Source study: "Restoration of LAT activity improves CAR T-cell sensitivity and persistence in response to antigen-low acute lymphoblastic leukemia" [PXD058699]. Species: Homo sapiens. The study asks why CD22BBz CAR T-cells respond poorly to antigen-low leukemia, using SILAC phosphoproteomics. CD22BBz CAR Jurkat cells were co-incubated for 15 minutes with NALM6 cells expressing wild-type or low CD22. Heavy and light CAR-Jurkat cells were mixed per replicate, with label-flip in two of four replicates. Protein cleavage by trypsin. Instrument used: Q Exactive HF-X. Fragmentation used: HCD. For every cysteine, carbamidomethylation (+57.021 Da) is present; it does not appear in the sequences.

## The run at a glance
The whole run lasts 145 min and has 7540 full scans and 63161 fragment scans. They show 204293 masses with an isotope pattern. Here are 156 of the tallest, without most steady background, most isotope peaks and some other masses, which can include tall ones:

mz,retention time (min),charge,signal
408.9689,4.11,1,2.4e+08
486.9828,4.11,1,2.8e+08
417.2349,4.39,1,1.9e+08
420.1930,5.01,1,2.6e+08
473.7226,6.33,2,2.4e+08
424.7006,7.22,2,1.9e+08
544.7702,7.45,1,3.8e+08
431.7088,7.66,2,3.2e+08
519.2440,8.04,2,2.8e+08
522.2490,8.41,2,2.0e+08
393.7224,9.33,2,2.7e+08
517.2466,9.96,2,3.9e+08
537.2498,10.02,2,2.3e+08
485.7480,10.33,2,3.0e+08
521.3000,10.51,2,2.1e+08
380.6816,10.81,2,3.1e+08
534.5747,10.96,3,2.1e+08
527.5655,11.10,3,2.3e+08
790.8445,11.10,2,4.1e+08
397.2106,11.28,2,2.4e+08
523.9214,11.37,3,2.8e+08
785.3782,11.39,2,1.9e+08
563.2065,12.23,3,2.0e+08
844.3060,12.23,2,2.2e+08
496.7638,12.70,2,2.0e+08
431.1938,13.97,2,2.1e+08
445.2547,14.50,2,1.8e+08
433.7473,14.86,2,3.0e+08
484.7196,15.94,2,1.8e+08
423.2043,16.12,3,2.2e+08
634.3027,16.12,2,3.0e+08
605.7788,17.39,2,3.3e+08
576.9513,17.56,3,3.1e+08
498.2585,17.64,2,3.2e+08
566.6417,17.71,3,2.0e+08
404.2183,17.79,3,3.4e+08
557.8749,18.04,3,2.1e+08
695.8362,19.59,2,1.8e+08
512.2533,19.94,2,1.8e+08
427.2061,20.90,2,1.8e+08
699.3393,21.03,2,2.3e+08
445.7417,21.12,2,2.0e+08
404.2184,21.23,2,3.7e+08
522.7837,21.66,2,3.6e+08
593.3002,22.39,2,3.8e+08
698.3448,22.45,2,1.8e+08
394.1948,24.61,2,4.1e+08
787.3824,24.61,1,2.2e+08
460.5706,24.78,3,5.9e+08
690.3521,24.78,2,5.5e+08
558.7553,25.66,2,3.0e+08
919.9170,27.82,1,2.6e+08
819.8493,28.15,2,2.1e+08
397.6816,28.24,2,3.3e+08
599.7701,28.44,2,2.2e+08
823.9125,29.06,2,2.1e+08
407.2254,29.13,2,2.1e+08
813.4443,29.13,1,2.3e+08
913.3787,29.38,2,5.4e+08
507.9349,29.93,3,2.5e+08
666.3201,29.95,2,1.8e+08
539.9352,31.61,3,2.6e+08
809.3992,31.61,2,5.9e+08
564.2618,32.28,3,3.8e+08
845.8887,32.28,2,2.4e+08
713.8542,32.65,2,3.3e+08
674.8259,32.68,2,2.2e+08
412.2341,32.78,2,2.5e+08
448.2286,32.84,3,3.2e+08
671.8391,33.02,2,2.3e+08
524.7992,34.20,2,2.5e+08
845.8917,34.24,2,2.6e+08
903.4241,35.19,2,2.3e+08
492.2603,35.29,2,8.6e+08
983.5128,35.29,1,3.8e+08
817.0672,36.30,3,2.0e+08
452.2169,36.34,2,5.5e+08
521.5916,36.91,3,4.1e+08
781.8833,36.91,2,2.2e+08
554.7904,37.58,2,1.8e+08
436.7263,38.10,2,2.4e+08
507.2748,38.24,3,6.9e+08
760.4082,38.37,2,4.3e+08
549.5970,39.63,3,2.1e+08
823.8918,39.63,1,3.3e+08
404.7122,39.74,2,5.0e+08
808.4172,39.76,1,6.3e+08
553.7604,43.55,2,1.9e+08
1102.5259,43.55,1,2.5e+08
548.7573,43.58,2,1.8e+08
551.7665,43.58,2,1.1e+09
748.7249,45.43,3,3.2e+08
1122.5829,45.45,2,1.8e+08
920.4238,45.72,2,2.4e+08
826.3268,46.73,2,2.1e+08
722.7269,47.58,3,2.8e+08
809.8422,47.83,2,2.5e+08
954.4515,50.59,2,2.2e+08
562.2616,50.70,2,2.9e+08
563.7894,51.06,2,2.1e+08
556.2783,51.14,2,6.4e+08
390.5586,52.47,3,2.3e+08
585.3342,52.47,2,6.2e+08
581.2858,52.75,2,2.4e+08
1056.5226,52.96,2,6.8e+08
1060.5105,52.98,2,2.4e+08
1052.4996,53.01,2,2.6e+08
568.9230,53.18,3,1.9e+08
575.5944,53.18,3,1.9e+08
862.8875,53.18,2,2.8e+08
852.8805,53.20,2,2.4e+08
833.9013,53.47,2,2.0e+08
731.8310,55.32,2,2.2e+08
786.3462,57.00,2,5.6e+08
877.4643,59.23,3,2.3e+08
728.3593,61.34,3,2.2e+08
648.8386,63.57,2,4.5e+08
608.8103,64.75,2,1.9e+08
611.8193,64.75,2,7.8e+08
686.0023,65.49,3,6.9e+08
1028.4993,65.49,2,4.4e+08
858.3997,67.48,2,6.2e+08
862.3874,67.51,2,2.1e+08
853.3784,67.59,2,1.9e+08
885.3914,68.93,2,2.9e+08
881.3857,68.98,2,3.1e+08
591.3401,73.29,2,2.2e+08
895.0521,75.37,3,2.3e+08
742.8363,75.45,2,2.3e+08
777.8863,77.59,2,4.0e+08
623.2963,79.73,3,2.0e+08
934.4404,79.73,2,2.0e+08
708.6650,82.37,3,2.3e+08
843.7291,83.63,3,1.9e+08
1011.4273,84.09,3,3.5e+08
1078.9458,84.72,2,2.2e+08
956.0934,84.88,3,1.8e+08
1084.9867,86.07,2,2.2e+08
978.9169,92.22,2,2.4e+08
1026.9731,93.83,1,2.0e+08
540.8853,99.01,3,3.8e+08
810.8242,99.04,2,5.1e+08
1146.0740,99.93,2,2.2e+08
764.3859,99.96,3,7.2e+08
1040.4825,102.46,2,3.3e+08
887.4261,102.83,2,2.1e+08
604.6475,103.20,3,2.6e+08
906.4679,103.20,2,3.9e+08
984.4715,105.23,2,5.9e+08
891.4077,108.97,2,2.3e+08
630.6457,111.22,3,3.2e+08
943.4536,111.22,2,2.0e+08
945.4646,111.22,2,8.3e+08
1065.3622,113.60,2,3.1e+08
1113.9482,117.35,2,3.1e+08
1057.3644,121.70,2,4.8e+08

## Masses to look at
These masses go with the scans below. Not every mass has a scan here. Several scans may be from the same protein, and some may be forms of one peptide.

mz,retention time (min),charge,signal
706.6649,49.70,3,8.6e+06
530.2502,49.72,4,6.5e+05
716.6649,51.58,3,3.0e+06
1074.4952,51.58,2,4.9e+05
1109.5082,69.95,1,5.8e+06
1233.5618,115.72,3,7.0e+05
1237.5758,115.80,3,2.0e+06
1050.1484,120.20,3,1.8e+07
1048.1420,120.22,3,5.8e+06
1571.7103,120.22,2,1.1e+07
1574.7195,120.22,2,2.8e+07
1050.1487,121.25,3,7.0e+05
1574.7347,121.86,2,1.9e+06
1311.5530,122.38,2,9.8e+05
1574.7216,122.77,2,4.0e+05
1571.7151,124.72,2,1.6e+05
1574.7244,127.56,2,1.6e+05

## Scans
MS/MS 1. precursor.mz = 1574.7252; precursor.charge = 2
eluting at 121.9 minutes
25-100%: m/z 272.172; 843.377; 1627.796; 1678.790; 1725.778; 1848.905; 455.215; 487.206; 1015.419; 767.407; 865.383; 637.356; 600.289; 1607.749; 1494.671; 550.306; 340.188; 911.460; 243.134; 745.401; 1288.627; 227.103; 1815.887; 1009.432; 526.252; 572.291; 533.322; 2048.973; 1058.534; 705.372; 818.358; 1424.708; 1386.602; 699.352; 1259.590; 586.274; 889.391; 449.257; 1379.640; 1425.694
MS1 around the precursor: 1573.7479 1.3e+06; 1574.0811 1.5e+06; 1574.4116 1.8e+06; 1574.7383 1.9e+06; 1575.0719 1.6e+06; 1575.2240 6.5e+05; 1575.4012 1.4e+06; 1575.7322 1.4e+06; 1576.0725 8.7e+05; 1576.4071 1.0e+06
Candidates, best first:
1. AIPELDAYEAEGLALDDEDVEELTAS(+79.97)QR(+6.02) [strong]
Source protein: DNA replication licensing factor MCM2 (MCM2, P49736)
Peak assignments: 1259.59 b12+, 449.26 y4-H3PO4+, 550.31 y5-H3PO4+, 1379.64 y12-H3PO4+, 1494.67 y13-H3PO4+, 1607.75 y14-H3PO4+, 1678.79 y15-H3PO4+, 1848.91 y17-H3PO4+, 2048.97 y19-H3PO4+, 1425.69 b14-H2O+, 340.19 int IPE, 455.22 int PELD, 526.25 int PELDA

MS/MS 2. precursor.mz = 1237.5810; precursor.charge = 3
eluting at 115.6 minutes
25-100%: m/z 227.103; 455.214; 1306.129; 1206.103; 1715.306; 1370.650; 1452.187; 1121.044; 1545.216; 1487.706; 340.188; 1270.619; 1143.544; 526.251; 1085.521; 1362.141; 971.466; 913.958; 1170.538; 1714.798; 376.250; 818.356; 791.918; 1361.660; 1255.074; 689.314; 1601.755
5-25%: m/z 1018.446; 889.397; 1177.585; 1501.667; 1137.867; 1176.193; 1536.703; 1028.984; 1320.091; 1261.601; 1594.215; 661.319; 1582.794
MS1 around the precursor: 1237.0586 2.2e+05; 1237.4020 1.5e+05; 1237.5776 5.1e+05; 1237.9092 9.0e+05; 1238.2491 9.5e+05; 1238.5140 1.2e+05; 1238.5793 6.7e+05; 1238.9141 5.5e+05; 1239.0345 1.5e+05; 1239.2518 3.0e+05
Candidates, best first:
1. AIPELDAYEAEGLALDDEDVEELTAS(+79.97)QR(+6.02)EAAER(+6.02) [moderate]
2. AIPELDAYEAEGLALDDEDVEELT(+79.97)ASQR(+6.02)EAAER(+6.02) [very weak]
Source protein: DNA replication licensing factor MCM2 (MCM2, P49736)
Peak assignments (top candidate): 1255.07 y22++, 1536.70 y27++, 1594.22 y28++, 1176.19 y31+++, 1582.79 y14-H3PO4+, 791.92 y14-H3PO4++, 889.40 y15-H2O++, 913.96 y16-H3PO4++, 971.47 y17-H3PO4++, 1028.98 y18-H3PO4++, 1085.52 y19-H3PO4++, 1121.04 y20-H3PO4++, 1177.59 y21-H3PO4++, 1206.10 y22-H3PO4++, 1270.62 y23-H3PO4++, 1306.13 y24-H3PO4++, 1370.65 y25-H3PO4++, 1452.19 y26-H3PO4++, 1487.71 y27-H3PO4++, 1545.22 y28-H3PO4++, 1601.76 y29-H3PO4++, 1714.80 y31-H3PO4++, 227.10 int PE, 340.19 int IPE, 455.21 int PELD, 526.25 int PELDA, 689.31 int PELDAY, 1715.31 y31-H3PO4++ isotope

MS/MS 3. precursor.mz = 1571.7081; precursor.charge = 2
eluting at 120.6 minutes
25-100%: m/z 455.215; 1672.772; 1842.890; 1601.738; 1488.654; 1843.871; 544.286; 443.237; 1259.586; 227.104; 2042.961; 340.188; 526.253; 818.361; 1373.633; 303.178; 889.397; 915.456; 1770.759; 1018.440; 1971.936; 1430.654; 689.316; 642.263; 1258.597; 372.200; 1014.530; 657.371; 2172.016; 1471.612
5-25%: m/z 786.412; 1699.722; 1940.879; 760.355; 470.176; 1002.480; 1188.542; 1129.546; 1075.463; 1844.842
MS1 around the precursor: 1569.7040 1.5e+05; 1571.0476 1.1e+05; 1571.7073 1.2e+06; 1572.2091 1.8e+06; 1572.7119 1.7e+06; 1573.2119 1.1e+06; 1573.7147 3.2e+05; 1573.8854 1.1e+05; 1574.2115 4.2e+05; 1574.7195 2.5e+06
Candidates, best first:
1. AIPELDAYEAEGLALDDEDVEELTAS(+79.97)QR [very strong]
Source protein: DNA replication licensing factor MCM2 (MCM2, P49736)
Peak assignments: 303.18 y2+, 470.18 y3+, 642.26 y5+, 1471.61 y12+, 1699.72 y14+, 1770.76 y15+, 1940.88 y17+, 1002.48 b9+, 1259.59 b12+, 372.20 y3-H3PO4+, 443.24 y4-H3PO4+, 544.29 y5-H3PO4+, 657.37 y6-H3PO4+, 786.41 y7-H3PO4+, 915.46 y8-H3PO4+, 1014.53 y9-H3PO4+, 1129.55 y10-H3PO4+, 1258.60 y11-H3PO4+, 1373.63 y12-H3PO4+, 1488.65 y13-H3PO4+, 1601.74 y14-H3PO4+, 1672.77 y15-H3PO4+, 1842.89 y17-H3PO4+, 1971.94 y18-H3PO4+, 2042.96 y19-H3PO4+, 2172.02 y20-H3PO4+, 1430.65 y26-H3PO4++, 227.10 int PE, 340.19 int IPE, 455.22 int PELD, 526.25 int PELDA, 689.32 int PELDAY

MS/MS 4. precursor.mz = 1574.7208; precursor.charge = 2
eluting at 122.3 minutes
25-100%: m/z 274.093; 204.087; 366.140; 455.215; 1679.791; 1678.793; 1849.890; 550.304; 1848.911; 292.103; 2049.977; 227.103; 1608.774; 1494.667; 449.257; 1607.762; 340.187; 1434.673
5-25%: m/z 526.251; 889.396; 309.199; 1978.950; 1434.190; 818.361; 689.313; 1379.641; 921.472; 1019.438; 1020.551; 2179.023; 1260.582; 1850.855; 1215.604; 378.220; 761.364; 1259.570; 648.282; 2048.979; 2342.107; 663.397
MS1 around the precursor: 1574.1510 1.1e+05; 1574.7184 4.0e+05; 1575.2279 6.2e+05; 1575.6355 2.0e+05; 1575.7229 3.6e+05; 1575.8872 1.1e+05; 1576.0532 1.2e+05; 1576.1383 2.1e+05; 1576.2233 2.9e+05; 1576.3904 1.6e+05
Against scan 3, this peptide measures about 6.03 Da heavier. Shared peaks include scan 3's b12+. Shifted by that mass: scan 3's y2+ to 309.20, y5+ to 648.28.
Candidates, best first:
1. AIPELDAYEAEGLALDDEDVEELTAS(+79.97)QR(+6.02) [very strong]
Source protein: DNA replication licensing factor MCM2 (MCM2, P49736)
Peak assignments: 309.20 y2+, 648.28 y5+, 761.36 y6+, 1019.44 y8+, 1259.57 b12+, 378.22 y3-H3PO4+, 449.26 y4-H3PO4+, 550.30 y5-H3PO4+, 663.40 y6-H3PO4+, 921.47 y8-H3PO4+, 1020.55 y9-H3PO4+, 1379.64 y12-H3PO4+, 1494.67 y13-H3PO4+, 1607.76 y14-H3PO4+, 1678.79 y15-H3PO4+, 1848.91 y17-H3PO4+, 2048.98 y19-H3PO4+, 340.19 int IPE, 455.22 int PELD, 526.25 int PELDA, 689.31 int PELDAY, 1260.58 b12+ isotope, 1608.77 y14-H3PO4+ isotope, 1679.79 y15-H3PO4+ isotope, 2049.98 y19-H3PO4+ isotope

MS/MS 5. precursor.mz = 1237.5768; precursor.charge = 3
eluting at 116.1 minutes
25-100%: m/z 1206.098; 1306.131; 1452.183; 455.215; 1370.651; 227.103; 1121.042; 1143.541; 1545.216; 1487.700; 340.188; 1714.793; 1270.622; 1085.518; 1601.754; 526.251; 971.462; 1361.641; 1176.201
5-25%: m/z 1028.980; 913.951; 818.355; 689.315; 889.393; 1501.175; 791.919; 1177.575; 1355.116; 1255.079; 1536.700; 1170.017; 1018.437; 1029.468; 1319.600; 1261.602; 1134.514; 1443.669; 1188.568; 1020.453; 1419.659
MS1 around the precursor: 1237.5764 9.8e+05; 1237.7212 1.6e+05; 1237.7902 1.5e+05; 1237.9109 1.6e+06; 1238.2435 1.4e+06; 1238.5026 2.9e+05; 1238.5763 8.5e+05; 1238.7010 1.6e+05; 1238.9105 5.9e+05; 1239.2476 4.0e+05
Candidates, best first:
1. AIPELDAYEAEGLALDDEDVEELTAS(+79.97)QR(+6.02)EAAER(+6.02) [moderate]
2. AIPELDAYEAEGLALDDEDVEELT(+79.97)ASQR(+6.02)EAAER(+6.02) [very weak]
Source protein: DNA replication licensing factor MCM2 (MCM2, P49736)
Peak assignments (top candidate): 1020.45 y17++, 1134.51 y19++, 1170.02 y20++, 1255.08 y22++, 1319.60 y23++, 1355.12 y24++, 1419.66 y25++, 1501.18 y26++, 1536.70 y27++, 1176.20 y31+++, 791.92 y14-H3PO4++, 913.95 y16-H3PO4++, 971.46 y17-H3PO4++, 1028.98 y18-H3PO4++, 1085.52 y19-H3PO4++, 1121.04 y20-H3PO4++, 1177.58 y21-H3PO4++, 1206.10 y22-H3PO4++, 1270.62 y23-H3PO4++, 1306.13 y24-H3PO4++, 1370.65 y25-H3PO4++, 1452.18 y26-H3PO4++, 1487.70 y27-H3PO4++, 1545.22 y28-H3PO4++, 1601.75 y29-H3PO4++, 1714.79 y31-H3PO4++, 227.10 int PE, 340.19 int IPE, 455.22 int PELD, 526.25 int PELDA, 689.32 int PELDAY

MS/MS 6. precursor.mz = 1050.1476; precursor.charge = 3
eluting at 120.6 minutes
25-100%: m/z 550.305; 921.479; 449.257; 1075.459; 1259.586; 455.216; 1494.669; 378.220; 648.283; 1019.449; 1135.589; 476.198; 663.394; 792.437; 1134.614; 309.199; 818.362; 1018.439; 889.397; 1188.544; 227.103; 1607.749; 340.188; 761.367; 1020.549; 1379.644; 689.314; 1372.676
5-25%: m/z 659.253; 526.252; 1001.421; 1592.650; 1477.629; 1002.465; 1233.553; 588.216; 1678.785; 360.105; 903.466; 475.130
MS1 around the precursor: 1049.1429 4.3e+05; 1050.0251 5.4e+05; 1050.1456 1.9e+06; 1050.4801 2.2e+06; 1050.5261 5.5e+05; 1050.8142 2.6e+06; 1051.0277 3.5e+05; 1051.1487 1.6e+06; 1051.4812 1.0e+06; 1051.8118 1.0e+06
The same neutral mass as scan 4, at another charge, but 2 min earlier. Recurring here: that scan's b12+, y2+, y5+, y6+ and y8+.
Candidates, best first:
1. AIPELDAYEAEGLALDDEDVEELTAS(+79.97)QR(+6.02) [very strong]
Source protein: DNA replication licensing factor MCM2 (MCM2, P49736)
Peak assignments: 309.20 y2+, 476.20 y3+, 648.28 y5+, 761.37 y6+, 1019.45 y8+, 1233.55 y10+, 1477.63 y12+, 1592.65 y13+, 1259.59 b12+, 1372.68 b13+, 378.22 y3-H3PO4+, 449.26 y4-H3PO4+, 550.31 y5-H3PO4+, 663.39 y6-H3PO4+, 792.44 y7-H3PO4+, 921.48 y8-H3PO4+, 1020.55 y9-H3PO4+, 1379.64 y12-H3PO4+, 1494.67 y13-H3PO4+, 1607.75 y14-H3PO4+, 1678.79 y15-H3PO4+, 227.10 int PE, 340.19 int IPE, 360.11 int DDE, 455.22 int PELD, 475.13 int DDED, 526.25 int PELDA, 689.31 int PELDAY

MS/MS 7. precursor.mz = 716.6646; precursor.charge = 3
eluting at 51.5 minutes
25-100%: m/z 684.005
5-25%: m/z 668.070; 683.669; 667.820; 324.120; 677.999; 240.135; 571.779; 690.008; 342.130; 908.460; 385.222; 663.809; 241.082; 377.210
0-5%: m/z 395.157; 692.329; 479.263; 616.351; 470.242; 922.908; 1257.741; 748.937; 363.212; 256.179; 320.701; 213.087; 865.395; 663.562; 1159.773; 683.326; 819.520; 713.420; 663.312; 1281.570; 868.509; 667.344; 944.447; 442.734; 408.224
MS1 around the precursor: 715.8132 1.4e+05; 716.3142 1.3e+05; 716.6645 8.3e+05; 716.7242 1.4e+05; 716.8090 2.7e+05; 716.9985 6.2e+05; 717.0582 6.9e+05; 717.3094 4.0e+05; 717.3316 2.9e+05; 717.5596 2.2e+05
Candidates, best first:
1. R(+6.02)GLLYDS(+79.97)DEEDEER(+6.02)PAR(+6.02) [strong]
Source protein: DNA replication licensing factor MCM2 (MCM2, P49736)
Peak assignments: 256.18 y4++, 320.70 y5++, 385.22 y6++, 442.73 y7++, 571.78 y9++, 663.81 y11-H3PO4++, 944.45 y16-H3PO4++, 908.46 b8-H3PO4+, 1281.57 b11-H3PO4+, 684.01 prec-H3PO4+++

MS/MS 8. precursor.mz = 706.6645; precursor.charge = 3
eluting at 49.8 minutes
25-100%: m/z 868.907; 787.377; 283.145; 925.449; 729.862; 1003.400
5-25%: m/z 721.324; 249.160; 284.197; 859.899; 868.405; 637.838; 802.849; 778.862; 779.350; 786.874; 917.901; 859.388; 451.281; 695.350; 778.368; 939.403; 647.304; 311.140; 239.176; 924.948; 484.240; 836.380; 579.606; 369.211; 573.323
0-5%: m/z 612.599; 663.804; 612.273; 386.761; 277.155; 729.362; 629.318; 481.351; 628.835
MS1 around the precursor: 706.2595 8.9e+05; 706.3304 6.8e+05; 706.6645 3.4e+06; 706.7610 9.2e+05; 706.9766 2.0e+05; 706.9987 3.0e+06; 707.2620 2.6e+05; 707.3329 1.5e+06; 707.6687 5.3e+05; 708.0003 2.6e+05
Candidates, best first:
1. GLLYDS(+79.97)DEEDEER(+6.02)PAR(+6.02)K(+4.03) [very strong]
Source protein: DNA replication licensing factor MCM2 (MCM2, P49736)
Peak assignments: 481.35 y4+, 386.76 y6++, 451.28 y7++, 573.32 y9++, 637.84 y10++, 695.35 y11++, 778.86 y12++, 836.38 y13++, 917.90 y14++, 612.27 y14+++, 284.20 b3+, 628.84 y10-H2O++, 629.32 y10-NH3++, 729.86 y12-H3PO4++, 787.38 y13-H3PO4++, 868.91 y14-H3PO4++, 925.45 y15-H3PO4++, 249.16 int LY-CO, 277.16 int LY

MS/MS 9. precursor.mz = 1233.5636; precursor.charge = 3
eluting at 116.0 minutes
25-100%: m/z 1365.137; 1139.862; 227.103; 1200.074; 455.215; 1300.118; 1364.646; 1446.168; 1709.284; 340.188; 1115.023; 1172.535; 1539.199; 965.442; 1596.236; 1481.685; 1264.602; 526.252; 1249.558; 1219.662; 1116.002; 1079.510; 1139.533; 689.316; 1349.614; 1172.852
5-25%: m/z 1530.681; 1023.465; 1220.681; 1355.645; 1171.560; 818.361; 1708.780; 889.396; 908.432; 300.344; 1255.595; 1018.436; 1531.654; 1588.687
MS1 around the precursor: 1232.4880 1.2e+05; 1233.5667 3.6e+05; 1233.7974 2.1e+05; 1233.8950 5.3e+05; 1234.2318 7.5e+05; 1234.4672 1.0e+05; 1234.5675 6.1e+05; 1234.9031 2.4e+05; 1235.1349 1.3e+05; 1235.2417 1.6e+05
Candidates, best first:
1. AIPELDAYEAEGLALDDEDVEELTAS(+79.97)QREAAER [weak]
2. AIPELDAYEAEGLALDDEDVEELT(+79.97)ASQREAAER [very weak]
Source protein: DNA replication licensing factor MCM2 (MCM2, P49736)
Peak assignments (top candidate): 1530.68 y27++, 965.44 y17-H3PO4++, 1079.51 y19-H3PO4++, 1115.02 y20-H3PO4++, 1171.56 y21-H3PO4++, 1200.07 y22-H3PO4++, 1264.60 y23-H3PO4++, 1300.12 y24-H3PO4++, 1364.65 y25-H3PO4++, 1446.17 y26-H3PO4++, 1481.69 y27-H3PO4++, 1539.20 y28-H3PO4++, 1708.78 y31-H3PO4++, 340.19 int IPE, 455.22 int PELD, 526.25 int PELDA, 689.32 int PELDAY, 1365.14 y25-H3PO4++ isotope, 1709.28 y31-H3PO4++ isotope

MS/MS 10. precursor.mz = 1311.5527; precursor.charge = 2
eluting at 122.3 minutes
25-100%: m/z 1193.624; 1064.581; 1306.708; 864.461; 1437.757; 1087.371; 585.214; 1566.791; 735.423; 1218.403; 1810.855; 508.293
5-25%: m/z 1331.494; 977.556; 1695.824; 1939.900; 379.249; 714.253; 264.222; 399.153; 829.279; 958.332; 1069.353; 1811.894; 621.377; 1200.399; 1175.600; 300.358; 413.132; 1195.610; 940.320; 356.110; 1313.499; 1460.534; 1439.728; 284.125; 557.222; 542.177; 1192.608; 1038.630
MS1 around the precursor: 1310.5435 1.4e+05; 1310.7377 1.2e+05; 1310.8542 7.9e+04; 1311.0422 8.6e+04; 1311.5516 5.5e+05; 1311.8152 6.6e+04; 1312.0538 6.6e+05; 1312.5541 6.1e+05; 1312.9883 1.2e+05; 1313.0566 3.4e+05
Candidates, best first:
1. AT(+79.97)EDGEEDEEMIESIENLEDLK(+4.03) [very strong]
Source protein: DNA replication licensing factor MCM2 (MCM2, P49736)
Peak assignments: 264.22 y2+, 379.25 y3+, 508.29 y4+, 621.38 y5+, 735.42 y6+, 864.46 y7+, 977.56 y8+, 1064.58 y9+, 1193.62 y10+, 1306.71 y11+, 1437.76 y12+, 1566.79 y13+, 1695.82 y14+, 1810.86 y15+, 1939.90 y16+, 1175.60 y10-H2O+, 284.13 b3-H3PO4+, 399.15 b4-H3PO4+, 585.21 b6-H3PO4+, 714.25 b7-H3PO4+, 829.28 b8-H3PO4+, 958.33 b9-H3PO4+, 1087.37 b10-H3PO4+, 1218.40 b11-H3PO4+, 1331.49 b12-H3PO4+, 1460.53 b13-H3PO4+

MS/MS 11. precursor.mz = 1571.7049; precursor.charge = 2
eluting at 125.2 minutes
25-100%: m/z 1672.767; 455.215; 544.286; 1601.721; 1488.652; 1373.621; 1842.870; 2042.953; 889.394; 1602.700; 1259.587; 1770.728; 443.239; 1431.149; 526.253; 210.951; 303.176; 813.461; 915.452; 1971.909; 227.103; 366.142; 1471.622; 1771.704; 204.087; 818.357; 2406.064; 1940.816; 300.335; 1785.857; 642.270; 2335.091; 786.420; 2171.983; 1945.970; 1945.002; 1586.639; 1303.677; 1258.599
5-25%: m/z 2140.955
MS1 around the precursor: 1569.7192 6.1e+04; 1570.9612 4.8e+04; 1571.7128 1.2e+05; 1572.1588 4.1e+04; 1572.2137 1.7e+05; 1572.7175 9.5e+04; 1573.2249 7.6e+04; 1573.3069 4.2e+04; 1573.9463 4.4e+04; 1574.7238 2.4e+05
The same precursor as scan 3, but 5 min later. The peaks in common include scan 3's b12+, y2+, y5+, y12+ and y15+.
Candidates, best first:
1. AIPELDAYEAEGLALDDEDVEELTAS(+79.97)QR [very strong]
Source protein: DNA replication licensing factor MCM2 (MCM2, P49736)
Peak assignments: 303.18 y2+, 642.27 y5+, 1471.62 y12+, 1586.64 y13+, 1770.73 y15+, 1940.82 y17+, 2140.96 y19+, 1431.15 y25++, 1259.59 b12+, 443.24 y4-H3PO4+, 544.29 y5-H3PO4+, 786.42 y7-H3PO4+, 915.45 y8-H3PO4+, 1258.60 y11-H3PO4+, 1373.62 y12-H3PO4+, 1488.65 y13-H3PO4+, 1601.72 y14-H3PO4+, 1672.77 y15-H3PO4+, 1785.86 y16-H3PO4+, 1842.87 y17-H3PO4+, 1971.91 y18-H3PO4+, 2042.95 y19-H3PO4+, 2171.98 y20-H3PO4+, 2335.09 y21-H3PO4+, 2406.06 y22-H3PO4+, 227.10 int PE, 455.22 int PELD, 526.25 int PELDA

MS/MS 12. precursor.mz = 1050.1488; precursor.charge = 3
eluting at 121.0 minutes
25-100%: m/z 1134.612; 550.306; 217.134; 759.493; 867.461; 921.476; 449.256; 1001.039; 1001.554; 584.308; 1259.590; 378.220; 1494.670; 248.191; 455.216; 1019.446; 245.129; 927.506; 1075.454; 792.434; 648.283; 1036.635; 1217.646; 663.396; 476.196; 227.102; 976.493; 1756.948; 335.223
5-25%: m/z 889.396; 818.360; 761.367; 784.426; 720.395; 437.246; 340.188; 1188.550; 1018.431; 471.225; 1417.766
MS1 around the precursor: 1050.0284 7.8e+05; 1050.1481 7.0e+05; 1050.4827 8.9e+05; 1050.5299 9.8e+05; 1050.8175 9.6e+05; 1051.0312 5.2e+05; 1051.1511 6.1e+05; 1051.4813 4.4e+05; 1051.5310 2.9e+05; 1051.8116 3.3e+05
Same neutral mass as scan 4, in a different charge state. Recurring here: that scan's b12+, y5+, y6+ and y8+.
Candidates, best first:
1. AIPELDAYEAEGLALDDEDVEELTAS(+79.97)QR(+6.02) [strong]
Source protein: DNA replication licensing factor MCM2 (MCM2, P49736)
Peak assignments: 476.20 y3+, 648.28 y5+, 761.37 y6+, 1019.45 y8+, 1259.59 b12+, 378.22 y3-H3PO4+, 449.26 y4-H3PO4+, 550.31 y5-H3PO4+, 663.40 y6-H3PO4+, 792.43 y7-H3PO4+, 921.48 y8-H3PO4+, 1494.67 y13-H3PO4+, 340.19 int IPE, 455.22 int PELD

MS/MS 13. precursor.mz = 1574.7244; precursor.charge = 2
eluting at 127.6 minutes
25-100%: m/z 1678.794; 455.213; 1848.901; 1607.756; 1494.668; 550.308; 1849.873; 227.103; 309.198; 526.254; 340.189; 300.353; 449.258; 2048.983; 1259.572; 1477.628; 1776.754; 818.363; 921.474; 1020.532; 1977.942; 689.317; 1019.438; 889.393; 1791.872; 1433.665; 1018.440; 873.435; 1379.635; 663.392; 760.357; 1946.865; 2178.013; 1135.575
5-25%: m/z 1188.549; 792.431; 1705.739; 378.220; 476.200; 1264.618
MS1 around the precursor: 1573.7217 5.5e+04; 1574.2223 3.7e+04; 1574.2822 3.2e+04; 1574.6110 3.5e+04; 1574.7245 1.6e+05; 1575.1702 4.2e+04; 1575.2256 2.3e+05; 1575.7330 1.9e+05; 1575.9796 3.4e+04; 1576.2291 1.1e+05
The same precursor as scan 4, but 5 min later. Recurring here: scan 4's b12+, y2+ and y8+.
Candidates, best first:
1. AIPELDAYEAEGLALDDEDVEELTAS(+79.97)QR(+6.02) [very strong]
Source protein: DNA replication licensing factor MCM2 (MCM2, P49736)
Peak assignments: 309.20 y2+, 476.20 y3+, 1019.44 y8+, 1477.63 y12+, 1705.74 y14+, 1776.75 y15+, 1946.87 y17+, 873.44 b8+, 1259.57 b12+, 378.22 y3-H3PO4+, 449.26 y4-H3PO4+, 550.31 y5-H3PO4+, 663.39 y6-H3PO4+, 792.43 y7-H3PO4+, 921.47 y8-H3PO4+, 1020.53 y9-H3PO4+, 1135.58 y10-H3PO4+, 1264.62 y11-H3PO4+, 1379.64 y12-H3PO4+, 1494.67 y13-H3PO4+, 1607.76 y14-H3PO4+, 1678.79 y15-H3PO4+, 1791.87 y16-H3PO4+, 1848.90 y17-H3PO4+, 1977.94 y18-H3PO4+, 2048.98 y19-H3PO4+, 2178.01 y20-H3PO4+, 1433.67 y26-H3PO4++, 227.10 int PE, 340.19 int IPE, 455.21 int PELD, 526.25 int PELDA, 689.32 int PELDAY

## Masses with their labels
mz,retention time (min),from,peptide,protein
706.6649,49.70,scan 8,GLLYDS(+79.97)DEEDEER(+6.02)PAR(+6.02)K(+4.03),MCM2
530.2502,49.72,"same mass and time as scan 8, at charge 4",GLLYDS(+79.97)DEEDEER(+6.02)PAR(+6.02)K(+4.03),MCM2
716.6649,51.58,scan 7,R(+6.02)GLLYDS(+79.97)DEEDEER(+6.02)PAR(+6.02),MCM2
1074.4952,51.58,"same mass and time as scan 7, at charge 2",R(+6.02)GLLYDS(+79.97)DEEDEER(+6.02)PAR(+6.02),MCM2
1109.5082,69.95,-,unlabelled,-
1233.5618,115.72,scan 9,AIPELDAYEAEGLALDDEDVEELTAS(+79.97)QREAAER (site uncertain),MCM2
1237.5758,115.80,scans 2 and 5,AIPELDAYEAEGLALDDEDVEELTAS(+79.97)QR(+6.02)EAAER(+6.02) (site uncertain),MCM2
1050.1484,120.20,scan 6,AIPELDAYEAEGLALDDEDVEELTAS(+79.97)QR(+6.02),MCM2
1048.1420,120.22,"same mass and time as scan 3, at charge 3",AIPELDAYEAEGLALDDEDVEELTAS(+79.97)QR,MCM2
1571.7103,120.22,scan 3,AIPELDAYEAEGLALDDEDVEELTAS(+79.97)QR,MCM2
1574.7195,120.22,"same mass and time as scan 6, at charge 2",AIPELDAYEAEGLALDDEDVEELTAS(+79.97)QR(+6.02),MCM2
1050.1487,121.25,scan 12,AIPELDAYEAEGLALDDEDVEELTAS(+79.97)QR(+6.02),MCM2
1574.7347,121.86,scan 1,AIPELDAYEAEGLALDDEDVEELTAS(+79.97)QR(+6.02),MCM2
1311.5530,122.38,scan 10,AT(+79.97)EDGEEDEEMIESIENLEDLK(+4.03),MCM2
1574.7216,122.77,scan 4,AIPELDAYEAEGLALDDEDVEELTAS(+79.97)QR(+6.02),MCM2
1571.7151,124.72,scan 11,AIPELDAYEAEGLALDDEDVEELTAS(+79.97)QR,MCM2
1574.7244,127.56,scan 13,AIPELDAYEAEGLALDDEDVEELTAS(+79.97)QR(+6.02),MCM2

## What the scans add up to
- Scans 1, 2, 3, 4, 5, 6, 7, 8, 9, 10, 11, 12 and 13: 5 peptides of DNA replication licensing factor MCM2 (MCM2, P49736). These scans cover residues 83-115, 133-150 and 157-178 of its 904 residues.